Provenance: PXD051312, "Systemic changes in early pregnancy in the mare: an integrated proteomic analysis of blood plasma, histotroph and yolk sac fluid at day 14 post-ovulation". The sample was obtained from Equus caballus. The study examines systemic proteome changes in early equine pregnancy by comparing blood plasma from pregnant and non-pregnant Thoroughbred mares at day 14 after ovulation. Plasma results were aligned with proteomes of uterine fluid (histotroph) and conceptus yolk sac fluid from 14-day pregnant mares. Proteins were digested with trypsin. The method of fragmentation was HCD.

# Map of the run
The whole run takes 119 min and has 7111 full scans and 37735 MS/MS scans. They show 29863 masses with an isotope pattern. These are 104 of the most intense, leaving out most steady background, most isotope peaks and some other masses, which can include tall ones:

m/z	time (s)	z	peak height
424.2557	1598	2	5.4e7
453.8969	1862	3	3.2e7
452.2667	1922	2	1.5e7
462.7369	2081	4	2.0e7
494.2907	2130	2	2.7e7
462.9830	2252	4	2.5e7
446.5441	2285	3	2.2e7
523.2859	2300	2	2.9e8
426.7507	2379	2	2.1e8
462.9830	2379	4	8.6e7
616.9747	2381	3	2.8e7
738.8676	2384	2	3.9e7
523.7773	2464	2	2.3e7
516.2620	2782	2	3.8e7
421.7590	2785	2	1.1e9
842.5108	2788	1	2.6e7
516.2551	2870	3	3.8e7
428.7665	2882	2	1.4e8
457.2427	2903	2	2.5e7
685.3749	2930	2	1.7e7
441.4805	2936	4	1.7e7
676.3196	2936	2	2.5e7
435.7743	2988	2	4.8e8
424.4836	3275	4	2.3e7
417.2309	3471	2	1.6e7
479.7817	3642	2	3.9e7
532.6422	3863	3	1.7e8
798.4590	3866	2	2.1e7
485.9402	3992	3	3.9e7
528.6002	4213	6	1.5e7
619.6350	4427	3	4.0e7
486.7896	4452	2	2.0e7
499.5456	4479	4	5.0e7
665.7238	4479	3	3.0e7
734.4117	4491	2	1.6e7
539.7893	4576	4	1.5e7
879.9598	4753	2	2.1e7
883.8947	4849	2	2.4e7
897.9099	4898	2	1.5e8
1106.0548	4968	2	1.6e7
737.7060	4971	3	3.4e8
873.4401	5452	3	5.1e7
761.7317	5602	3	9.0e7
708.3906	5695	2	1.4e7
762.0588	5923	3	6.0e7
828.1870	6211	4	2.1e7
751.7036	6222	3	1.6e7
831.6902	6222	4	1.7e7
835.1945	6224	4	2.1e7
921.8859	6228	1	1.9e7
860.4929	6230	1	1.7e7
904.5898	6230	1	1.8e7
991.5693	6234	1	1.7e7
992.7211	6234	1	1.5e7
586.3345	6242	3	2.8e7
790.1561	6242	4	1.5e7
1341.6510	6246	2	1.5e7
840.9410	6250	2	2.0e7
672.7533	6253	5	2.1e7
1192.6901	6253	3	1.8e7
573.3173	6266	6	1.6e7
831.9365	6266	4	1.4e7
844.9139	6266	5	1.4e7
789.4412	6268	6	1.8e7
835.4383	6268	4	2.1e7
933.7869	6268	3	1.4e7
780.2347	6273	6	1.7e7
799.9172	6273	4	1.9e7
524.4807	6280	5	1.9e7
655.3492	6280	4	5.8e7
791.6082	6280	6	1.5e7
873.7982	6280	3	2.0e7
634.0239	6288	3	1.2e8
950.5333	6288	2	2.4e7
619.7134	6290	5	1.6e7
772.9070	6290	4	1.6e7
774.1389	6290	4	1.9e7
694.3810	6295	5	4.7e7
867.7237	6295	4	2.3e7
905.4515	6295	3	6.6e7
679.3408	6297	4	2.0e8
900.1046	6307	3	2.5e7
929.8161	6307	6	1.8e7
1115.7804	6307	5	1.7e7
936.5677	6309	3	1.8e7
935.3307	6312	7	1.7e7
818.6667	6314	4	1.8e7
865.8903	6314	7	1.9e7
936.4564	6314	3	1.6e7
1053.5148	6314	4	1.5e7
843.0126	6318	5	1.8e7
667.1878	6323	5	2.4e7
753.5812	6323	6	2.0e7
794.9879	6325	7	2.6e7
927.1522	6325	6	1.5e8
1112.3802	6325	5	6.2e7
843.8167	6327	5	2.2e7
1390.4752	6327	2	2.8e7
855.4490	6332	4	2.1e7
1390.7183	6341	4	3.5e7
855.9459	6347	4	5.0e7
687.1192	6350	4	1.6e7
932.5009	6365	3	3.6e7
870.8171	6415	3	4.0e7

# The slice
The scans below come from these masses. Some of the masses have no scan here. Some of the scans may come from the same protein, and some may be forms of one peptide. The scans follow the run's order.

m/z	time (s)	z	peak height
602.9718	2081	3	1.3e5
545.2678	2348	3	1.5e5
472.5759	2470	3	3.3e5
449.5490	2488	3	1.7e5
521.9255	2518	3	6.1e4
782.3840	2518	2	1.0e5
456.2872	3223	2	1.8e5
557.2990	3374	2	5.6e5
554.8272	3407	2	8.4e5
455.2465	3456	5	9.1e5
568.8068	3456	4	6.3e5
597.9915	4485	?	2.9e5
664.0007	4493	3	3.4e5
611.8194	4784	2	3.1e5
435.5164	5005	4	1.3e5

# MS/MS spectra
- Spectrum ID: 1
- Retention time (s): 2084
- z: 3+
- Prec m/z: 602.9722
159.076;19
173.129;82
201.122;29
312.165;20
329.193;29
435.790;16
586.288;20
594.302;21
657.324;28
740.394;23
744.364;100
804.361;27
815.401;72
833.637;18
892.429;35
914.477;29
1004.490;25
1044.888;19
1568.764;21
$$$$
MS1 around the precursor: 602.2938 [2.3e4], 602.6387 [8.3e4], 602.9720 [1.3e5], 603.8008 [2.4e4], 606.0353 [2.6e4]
What each peak is:
mz,ion
744.364,y7
815.401,y8
892.429,b9
329.193,y3
914.477,y9
657.324,y6
594.302,y12^2
312.165,b3-H2O
586.288,y5
159.076,int(AS)
Putative peptide: NKSSTTSSVVASAEQPGR via the M+1 peak (90%)
From: Protein phosphatase 1 regulatory inhibitor subunit 2 (PPP1R2, F6QJ86)

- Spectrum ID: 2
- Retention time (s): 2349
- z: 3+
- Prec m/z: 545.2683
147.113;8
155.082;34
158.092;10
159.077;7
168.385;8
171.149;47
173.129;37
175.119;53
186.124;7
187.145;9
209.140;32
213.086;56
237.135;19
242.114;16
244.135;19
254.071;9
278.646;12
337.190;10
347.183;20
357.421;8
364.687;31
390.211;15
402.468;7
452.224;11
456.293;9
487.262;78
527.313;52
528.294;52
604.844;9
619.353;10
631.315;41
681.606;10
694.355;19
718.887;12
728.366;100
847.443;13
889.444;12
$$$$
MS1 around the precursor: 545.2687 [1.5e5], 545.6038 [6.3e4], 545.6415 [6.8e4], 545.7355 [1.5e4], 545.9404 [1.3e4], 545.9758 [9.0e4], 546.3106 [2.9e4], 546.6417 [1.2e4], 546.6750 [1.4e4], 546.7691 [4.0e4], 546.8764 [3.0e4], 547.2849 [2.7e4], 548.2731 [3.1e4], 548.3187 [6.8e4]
What each peak is:
mz,ion
728.366,y8
487.262,y5
213.086,int(PD)
175.119,y1
631.315,y7
155.082,int(PG)
209.140,a2
364.687,y8^2
347.183,b3-H2O
237.135,b2
244.135,y5^2
694.355,b6
242.114,int(PGS)
390.211,y4
278.646,y6-H2O^2
452.224,b4
158.092,y1-NH3
159.077,int(SA)
Putative peptide: HVQSLEPDPGSPGSAR (99%)
From: ADP-ribosylhydrolase ARH3 (ADPRS, F7AG92)

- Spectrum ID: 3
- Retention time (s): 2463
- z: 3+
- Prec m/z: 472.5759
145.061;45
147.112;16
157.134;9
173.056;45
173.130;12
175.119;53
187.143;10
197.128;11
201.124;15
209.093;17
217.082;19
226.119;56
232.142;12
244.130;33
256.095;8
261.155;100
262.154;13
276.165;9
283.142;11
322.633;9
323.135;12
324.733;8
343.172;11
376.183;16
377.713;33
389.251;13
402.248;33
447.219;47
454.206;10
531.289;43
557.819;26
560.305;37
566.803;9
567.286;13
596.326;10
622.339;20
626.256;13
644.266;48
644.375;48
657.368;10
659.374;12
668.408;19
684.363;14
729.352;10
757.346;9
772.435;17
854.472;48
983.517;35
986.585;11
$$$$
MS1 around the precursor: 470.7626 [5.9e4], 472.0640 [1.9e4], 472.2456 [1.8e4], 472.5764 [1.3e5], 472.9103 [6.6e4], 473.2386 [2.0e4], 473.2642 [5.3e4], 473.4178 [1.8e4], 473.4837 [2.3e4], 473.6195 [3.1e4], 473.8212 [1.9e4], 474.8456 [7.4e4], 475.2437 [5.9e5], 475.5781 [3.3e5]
What each peak is:
mz,ion
261.155,y2
644.266,b6
447.219,y4
145.061,a2
173.056,b2
560.305,y5
244.130,y2-NH3
557.819,y10^2
622.339,y11^2
147.112,y1
376.183,y3
626.256,b6-H2O
659.374,y6
343.172,int(GER)
729.352,a7
757.346,b7
322.633,b6^2
Putative peptide: GDEGERIVLADNK (99%)
From: Joining chain of multimeric IgA and IgM (A0A9L0RV55)

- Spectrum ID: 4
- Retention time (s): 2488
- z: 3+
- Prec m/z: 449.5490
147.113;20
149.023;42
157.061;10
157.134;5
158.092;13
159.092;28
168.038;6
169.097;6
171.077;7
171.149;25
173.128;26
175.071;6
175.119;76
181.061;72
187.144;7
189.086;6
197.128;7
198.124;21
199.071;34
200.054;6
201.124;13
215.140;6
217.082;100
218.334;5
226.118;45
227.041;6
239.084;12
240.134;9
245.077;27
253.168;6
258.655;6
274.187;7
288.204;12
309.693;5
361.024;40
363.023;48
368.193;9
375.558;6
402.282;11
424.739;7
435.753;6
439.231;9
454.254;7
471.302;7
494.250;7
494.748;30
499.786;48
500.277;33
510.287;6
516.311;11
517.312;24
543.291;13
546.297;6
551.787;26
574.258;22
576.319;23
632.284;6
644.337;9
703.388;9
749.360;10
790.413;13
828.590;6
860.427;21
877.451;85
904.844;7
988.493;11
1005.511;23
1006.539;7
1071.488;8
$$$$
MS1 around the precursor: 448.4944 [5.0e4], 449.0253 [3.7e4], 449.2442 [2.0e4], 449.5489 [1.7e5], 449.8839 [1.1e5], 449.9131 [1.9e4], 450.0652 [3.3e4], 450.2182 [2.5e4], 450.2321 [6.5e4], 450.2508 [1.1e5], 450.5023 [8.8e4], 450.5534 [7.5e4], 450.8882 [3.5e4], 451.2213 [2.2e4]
What each peak is:
mz,ion
217.082,a2
877.451,y7
500.277,y4-NH3
494.748,y8-NH3^2
159.092,Imm-W
245.077,b2
551.787,y9^2
517.312,y4
1005.511,y8
860.427,y7-NH3
147.113,y1
790.413,y6
988.493,y8-NH3
402.282,y3
368.193,y9^3
703.388,y5
439.231,y7^2
494.250,y8-H2O^2
Putative peptide: DEPQSSWDRVK (99%)
From: Apolipoprotein A-I (APOA1, A0A9L0RR06)

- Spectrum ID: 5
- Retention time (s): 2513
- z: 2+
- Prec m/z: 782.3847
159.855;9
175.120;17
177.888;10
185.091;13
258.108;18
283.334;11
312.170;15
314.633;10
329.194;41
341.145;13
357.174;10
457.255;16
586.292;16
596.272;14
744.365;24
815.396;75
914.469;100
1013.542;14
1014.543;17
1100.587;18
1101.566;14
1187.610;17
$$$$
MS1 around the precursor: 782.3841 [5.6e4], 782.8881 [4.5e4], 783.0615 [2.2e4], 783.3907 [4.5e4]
What each peak is:
mz,ion
914.469,y9
815.396,y8
329.194,y3
744.365,y7
1100.587,y11
258.108,b3-H2O
1187.610,y12
175.120,y1
1014.543,y10 M+1
457.255,y4
586.292,y5
312.170,y3-NH3
1013.542,y10
Putative peptide: SSTTSSVVASAEQPGR (99%)
From: Protein phosphatase 1 regulatory inhibitor subunit 2 (PPP1R2, F6QJ86)

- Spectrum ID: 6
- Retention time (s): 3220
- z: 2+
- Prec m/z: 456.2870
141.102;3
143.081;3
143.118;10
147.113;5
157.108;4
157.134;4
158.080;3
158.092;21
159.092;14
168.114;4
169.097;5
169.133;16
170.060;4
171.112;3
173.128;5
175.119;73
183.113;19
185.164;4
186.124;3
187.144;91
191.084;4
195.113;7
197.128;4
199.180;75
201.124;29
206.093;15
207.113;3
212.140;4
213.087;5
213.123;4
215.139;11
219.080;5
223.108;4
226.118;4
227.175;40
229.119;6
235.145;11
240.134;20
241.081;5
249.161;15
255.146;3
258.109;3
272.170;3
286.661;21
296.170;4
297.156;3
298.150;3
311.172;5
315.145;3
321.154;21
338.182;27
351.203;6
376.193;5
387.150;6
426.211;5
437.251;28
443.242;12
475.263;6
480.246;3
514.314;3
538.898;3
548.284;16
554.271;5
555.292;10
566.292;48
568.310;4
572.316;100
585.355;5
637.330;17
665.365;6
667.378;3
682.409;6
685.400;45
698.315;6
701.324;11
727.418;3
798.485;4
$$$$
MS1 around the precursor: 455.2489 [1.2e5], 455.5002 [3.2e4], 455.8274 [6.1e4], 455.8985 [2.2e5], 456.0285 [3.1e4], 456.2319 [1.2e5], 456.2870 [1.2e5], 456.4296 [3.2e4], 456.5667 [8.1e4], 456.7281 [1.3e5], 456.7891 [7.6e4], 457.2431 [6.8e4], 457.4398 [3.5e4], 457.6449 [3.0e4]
What each peak is:
mz,ion
572.316,y5
199.180,a2
175.119,y1
685.400,y6
227.175,b2
286.661,y5^2
158.092,y1-NH3
555.292,y5-NH3
475.263,y4
376.193,y3
311.172,int(PVN)
798.485,y7
157.108,y1-H2O
Putative peptide: IIIPVNSR (99%)
From: Joining chain of multimeric IgA and IgM (A0A9L0RV55)
Likely also present: KWQEEVEVYR (3+, m/z 455.90): y2 338.182, y3 437.251, b3 443.242, y4 566.292, y5 665.365, b5 701.324

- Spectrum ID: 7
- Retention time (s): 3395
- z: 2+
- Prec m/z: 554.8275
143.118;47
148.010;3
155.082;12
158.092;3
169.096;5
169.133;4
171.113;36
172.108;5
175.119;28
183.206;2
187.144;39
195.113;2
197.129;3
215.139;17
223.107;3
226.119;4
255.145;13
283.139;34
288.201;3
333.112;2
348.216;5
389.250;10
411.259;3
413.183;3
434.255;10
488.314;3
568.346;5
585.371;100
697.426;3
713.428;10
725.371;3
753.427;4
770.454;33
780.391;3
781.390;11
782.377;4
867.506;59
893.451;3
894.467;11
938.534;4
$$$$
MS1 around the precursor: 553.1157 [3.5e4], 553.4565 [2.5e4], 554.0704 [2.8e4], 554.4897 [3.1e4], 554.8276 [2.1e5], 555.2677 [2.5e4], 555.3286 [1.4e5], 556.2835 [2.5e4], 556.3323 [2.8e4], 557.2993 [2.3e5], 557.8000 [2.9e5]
What each peak is:
mz,ion
585.371,y5
867.506,y8
143.118,a2
187.144,int(TL-CO)
171.113,b2
283.139,int(PGQ)
770.454,y7
175.119,y1
215.139,int(TL)
155.082,int(PG)
434.255,y8^2
713.428,y6
389.250,y3
568.346,y5-NH3
348.216,y6-H2O^2
169.096,int(AP)
226.119,int(QP)
938.534,y9
169.133,int(PV-CO)
753.427,y7-NH3
158.092,y1-NH3
197.129,int(PV)
288.201,y2
488.314,y4
411.259,int(PVTL)
Putative peptide: GLAPGQPVTLR (99%)
From: Acyl-CoA thioesterase 4 (ACOT4, F6ULK6)

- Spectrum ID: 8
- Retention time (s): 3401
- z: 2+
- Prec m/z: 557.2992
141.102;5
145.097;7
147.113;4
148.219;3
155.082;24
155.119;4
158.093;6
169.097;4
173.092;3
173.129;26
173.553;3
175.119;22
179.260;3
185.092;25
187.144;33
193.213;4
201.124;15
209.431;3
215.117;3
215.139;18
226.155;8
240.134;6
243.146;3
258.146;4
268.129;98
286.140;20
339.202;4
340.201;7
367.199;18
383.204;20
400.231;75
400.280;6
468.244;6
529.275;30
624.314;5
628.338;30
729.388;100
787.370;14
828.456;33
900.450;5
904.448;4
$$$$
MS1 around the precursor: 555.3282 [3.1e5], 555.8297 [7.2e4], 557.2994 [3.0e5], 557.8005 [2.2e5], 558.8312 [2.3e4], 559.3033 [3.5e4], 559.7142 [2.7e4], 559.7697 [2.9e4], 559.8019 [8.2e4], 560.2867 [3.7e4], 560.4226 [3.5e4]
What each peak is:
mz,ion
729.388,y7
268.129,b3-H2O
400.231,y4
828.456,y8
529.275,y5
628.338,y6
173.129,int(TV-CO)
185.092,b2
155.082,int(AT-H2O)
175.119,y1
286.140,b3
383.204,y4-NH3
367.199,b4-H2O
201.124,int(TV)
145.097,int(AT-CO)
468.244,b5-H2O
158.093,y1-NH3
141.102,int(PA-CO)
169.097,int(PA)
258.146,a3
173.092,int(AT)
215.117,y2-NH3
Putative peptide: (+42.01)-AATVTVEPAGR (99%)
From: Acyl-CoA thioesterase 4 (ACOT4, F6ULK6)

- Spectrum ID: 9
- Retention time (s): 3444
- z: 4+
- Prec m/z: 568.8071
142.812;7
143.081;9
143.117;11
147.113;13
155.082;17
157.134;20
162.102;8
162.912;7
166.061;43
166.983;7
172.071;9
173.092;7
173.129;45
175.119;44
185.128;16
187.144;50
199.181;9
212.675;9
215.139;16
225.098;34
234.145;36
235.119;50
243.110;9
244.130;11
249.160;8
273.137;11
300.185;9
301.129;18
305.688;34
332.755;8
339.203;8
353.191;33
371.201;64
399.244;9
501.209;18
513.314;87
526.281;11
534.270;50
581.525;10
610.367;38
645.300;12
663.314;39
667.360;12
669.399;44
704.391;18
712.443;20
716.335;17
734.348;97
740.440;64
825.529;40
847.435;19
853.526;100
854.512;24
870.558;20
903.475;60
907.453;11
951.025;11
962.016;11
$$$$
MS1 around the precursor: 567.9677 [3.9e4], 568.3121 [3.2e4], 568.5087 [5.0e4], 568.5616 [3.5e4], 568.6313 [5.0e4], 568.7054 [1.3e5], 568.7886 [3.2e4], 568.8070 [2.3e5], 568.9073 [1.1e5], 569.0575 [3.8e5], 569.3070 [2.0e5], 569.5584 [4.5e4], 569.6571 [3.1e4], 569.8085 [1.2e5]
What each peak is:
mz,ion
853.526,b8
734.348,y6
371.201,y3
740.440,b7
534.270,y4
669.399,b6
825.529,a8
663.314,y5
234.145,y2
225.098,int(HS)
353.191,y3-H2O
157.134,a2
712.443,a7
847.435,y7
301.129,int(YH)
501.209,int(AEYH)
704.391,b15-H2O^2
716.335,y6-H2O
185.128,b2
147.113,y1
645.300,y5-H2O
244.130,int(KD)
273.137,int(YH-CO)
243.110,int(GGGA)
172.071,int(GGG)
Putative peptide: LASRLQALKDGGGASLAEYHSK (99%)
From: Apolipoprotein A-I (APOA1, A0A9L0RR06)

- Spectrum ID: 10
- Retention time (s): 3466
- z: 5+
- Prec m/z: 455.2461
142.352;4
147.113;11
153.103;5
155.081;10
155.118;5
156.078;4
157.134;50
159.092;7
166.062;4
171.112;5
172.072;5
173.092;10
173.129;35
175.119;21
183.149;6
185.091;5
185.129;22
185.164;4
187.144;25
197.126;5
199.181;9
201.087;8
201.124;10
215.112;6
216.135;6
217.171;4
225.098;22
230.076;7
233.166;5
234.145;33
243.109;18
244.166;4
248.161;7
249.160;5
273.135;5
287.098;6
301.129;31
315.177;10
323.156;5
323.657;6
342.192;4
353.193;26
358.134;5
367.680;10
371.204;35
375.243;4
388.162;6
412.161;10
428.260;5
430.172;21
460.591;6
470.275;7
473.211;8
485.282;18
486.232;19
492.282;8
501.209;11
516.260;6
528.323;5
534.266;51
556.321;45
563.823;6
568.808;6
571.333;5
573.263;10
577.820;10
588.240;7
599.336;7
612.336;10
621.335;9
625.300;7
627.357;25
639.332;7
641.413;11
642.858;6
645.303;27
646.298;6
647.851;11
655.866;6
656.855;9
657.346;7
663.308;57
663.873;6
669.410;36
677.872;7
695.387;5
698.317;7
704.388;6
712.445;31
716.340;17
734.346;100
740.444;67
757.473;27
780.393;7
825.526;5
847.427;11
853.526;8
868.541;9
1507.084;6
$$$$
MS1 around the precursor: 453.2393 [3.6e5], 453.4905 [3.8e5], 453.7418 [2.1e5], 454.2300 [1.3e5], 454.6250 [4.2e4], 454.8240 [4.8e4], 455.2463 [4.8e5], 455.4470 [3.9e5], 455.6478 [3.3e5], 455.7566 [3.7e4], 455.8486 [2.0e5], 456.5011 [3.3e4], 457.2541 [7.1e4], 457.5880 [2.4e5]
Same neutral mass as scan 9, at another charge and at about the same time. Shared peaks include scan 9's b8, y1, y2, y3, y4, y5, y6 and y7.
What each peak is:
mz,ion
734.346,y6
740.444,b7
663.308,y5
534.266,y4
157.134,a2
669.410,b6
371.204,y3
173.129,int(SL-CO)
234.145,y2
301.129,int(YH)
712.445,a7
645.303,y5-H2O
353.193,y3-H2O
185.129,b2
225.098,int(HS)
430.172,int(EYH)
243.109,int(GGGA)
485.282,int(SRLQ)
716.340,y6-H2O
501.209,int(AEYH)
847.427,y7
147.113,y1
641.413,a6
173.092,int(AE-CO)
367.680,y6^2
201.124,int(SL)
315.177,int(ASR)
412.161,int(EYH-H2O)
853.526,b8
201.087,int(AE)
230.076,int(DGG)
287.098,int(DGGG)
704.388,b15-H2O^2
568.808,precursor^4
516.260,y4-H2O
388.162,int(YHS)
646.298,y13^2
216.135,y2-H2O
825.526,a8
172.072,int(GGG)
428.260,b4
323.156,y5-H2O^2
273.135,int(YH-CO)
244.166,a3
Putative peptide: LASRLQALKDGGGASLAEYHSK (98%)
From: Apolipoprotein A-I (APOA1, A0A9L0RR06)

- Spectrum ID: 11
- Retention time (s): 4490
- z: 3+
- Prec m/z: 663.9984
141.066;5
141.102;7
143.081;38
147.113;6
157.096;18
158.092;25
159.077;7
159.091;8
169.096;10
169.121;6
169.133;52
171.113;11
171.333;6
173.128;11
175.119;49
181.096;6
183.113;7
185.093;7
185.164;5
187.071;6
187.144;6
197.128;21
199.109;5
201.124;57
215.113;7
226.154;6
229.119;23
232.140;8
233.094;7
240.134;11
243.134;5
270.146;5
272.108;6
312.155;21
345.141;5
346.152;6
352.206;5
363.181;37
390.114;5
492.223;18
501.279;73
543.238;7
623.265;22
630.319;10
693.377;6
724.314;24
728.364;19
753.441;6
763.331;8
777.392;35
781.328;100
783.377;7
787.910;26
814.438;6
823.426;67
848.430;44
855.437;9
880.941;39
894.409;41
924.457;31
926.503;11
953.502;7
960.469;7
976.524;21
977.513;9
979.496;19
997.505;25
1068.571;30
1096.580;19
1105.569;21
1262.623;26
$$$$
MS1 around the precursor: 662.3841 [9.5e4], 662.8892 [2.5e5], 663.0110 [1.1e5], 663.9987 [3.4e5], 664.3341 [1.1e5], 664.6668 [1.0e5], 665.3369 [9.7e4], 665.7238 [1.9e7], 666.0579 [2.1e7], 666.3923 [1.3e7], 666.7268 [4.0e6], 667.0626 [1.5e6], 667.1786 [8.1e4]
What each peak is:
mz,ion
781.328,y7
823.426,y16^2
201.124,int(TV)
175.119,y1
894.409,y8
880.941,y17^2
143.081,b2
363.181,y3
924.457,y18^2
1262.623,y12
787.910,y15^2
997.505,b11
158.092,y1-NH3
724.314,y6
623.265,y5
728.364,b8
979.496,b11-H2O
1096.580,b12
157.096,int(GV)
492.223,y4
173.128,int(TV-CO)
171.113,int(LG)
169.096,int(PA)
232.140,y2
233.094,int(TM)
183.113,int(TV-H2O)
141.102,int(PA-CO)
159.077,int(AS)
215.113,y2-NH3
187.071,int(DA)
346.152,y3-NH3
141.066,int(AS-H2O)
345.141,b4
270.146,int(PAT)
Putative peptide: AASDAGVRPATVLGTMEMGR (99%)
From: NADP-dependent oxidoreductase domain-containing protein (F7C0U4)
Likely also present: VEPVDSSGIEKAFEPATGR (3+, m/z 663.67): b2 229.119, y5 501.279, y6 630.319, y7 777.392, y8 848.430, y9 976.524, y10 1105.569

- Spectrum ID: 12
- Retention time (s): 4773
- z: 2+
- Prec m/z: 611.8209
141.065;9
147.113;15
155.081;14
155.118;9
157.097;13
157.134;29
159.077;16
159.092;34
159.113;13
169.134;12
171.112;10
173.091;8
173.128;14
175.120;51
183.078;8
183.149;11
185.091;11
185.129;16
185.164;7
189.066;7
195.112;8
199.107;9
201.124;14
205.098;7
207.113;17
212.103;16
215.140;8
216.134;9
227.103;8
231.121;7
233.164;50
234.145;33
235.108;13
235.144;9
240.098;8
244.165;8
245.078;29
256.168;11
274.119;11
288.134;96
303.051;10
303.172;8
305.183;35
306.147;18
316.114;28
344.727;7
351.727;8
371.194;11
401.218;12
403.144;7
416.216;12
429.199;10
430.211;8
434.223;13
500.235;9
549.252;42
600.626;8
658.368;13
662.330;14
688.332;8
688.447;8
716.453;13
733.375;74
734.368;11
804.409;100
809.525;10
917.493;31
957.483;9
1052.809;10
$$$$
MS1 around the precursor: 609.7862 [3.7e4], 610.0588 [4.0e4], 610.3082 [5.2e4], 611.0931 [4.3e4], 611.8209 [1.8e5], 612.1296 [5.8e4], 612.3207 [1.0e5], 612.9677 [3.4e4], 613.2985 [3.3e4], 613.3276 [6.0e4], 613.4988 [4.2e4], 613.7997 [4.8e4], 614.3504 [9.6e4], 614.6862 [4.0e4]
What each peak is:
mz,ion
804.409,y8
288.134,b3-H2O
733.375,y7
549.252,y5
305.183,y3
234.145,y2
917.493,y9
245.078,int(DE)
157.134,int(LA-CO)
316.114,int(DEA)
306.147,b3
207.113,int(SF-CO)
185.129,int(LA)
159.077,b2
147.113,y1
662.330,y6
434.223,y4
235.108,int(SF)
416.216,y4-H2O
401.218,b4-H2O
256.168,int(LAA)
371.194,int(AAID)
429.199,int(AIDE)
216.134,y2-H2O
141.065,b2-H2O
403.144,int(DEAS)
Putative peptide: ASFLAAIDEASK (99%)
From: Apolipoprotein A-I (APOA1, A0A9L0RR06)

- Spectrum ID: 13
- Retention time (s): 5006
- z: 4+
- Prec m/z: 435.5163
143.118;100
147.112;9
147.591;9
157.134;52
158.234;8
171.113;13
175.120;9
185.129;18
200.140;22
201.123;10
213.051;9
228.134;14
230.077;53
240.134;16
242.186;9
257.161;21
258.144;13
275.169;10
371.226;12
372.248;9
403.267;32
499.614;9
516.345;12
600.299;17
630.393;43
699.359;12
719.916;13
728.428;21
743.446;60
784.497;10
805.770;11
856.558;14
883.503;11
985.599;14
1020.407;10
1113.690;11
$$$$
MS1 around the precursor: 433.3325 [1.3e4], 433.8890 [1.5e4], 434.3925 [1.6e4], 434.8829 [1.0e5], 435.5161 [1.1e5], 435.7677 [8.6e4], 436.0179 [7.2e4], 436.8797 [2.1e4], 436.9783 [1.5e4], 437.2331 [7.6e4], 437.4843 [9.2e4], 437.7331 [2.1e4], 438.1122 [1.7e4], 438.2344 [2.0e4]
What each peak is:
mz,ion
157.134,a2
630.393,y5
403.267,y3
728.428,y12^2
257.161,y2-H2O
185.129,b2
856.558,y7
985.599,y8
258.144,y2-NH3
719.916,y12-NH3^2
516.345,y4
371.226,int(IKE)
883.503,b8
1113.690,y9
275.169,y2
372.248,y6^2
147.112,y1
Putative peptide: LAVDNIKELLNIKQK (99%)
From: Complement C2 (C2, A0A3Q2IDE0)

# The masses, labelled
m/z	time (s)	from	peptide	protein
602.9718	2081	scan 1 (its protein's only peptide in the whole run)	NKSSTTSSVVASAEQPGR via the M+1 peak	PPP1R2 (rests on one peptide)
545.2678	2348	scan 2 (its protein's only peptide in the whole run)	HVQSLEPDPGSPGSAR	ADPRS (rests on one peptide)
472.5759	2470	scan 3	GDEGERIVLADNK	Joining chain of multimeric IgA and IgM (A0A9L0RV55)
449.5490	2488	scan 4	DEPQSSWDRVK	APOA1
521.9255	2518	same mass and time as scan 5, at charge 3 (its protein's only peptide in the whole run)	SSTTSSVVASAEQPGR	PPP1R2 (rests on one peptide)
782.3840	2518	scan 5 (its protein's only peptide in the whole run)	SSTTSSVVASAEQPGR	PPP1R2 (rests on one peptide)
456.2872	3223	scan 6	IIIPVNSR	Joining chain of multimeric IgA and IgM (A0A9L0RV55)
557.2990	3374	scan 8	(+42.01)-AATVTVEPAGR	ACOT4
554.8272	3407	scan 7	GLAPGQPVTLR	ACOT4
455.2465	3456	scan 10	LASRLQALKDGGGASLAEYHSK	APOA1
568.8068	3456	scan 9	LASRLQALKDGGGASLAEYHSK	APOA1
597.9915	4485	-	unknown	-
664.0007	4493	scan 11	AASDAGVRPATVLGTMEMGR	NADP-dependent oxidoreductase domain-containing protein (F7C0U4)
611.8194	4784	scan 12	ASFLAAIDEASK	APOA1
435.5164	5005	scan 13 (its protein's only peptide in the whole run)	LAVDNIKELLNIKQK	Complement C2 (A0A3Q2IDE0) (rests on one peptide)

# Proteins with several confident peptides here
- Scans 1 and 5: 2 peptides of Protein phosphatase 1 regulatory inhibitor subunit 2 (PPP1R2, F6QJ86). These scans cover residues 17-34 of its 206 residues.
- Scans 3 and 6: 2 peptides of Joining chain of multimeric IgA and IgM (A0A9L0RV55). These scans cover residues 216-228 and 256-263 of its 351 residues.
- Scans 4, 9, 10 and 12: 3 peptides of Apolipoprotein A-I (APOA1, A0A9L0RR06). These scans cover residues 25-35, 182-203 and 235-246 of its 251 residues.
- Scans 7 and 8: 2 peptides of Acyl-CoA thioesterase 4 (ACOT4, F6ULK6). These scans cover residues 2-12 and 25-35 of its 421 residues.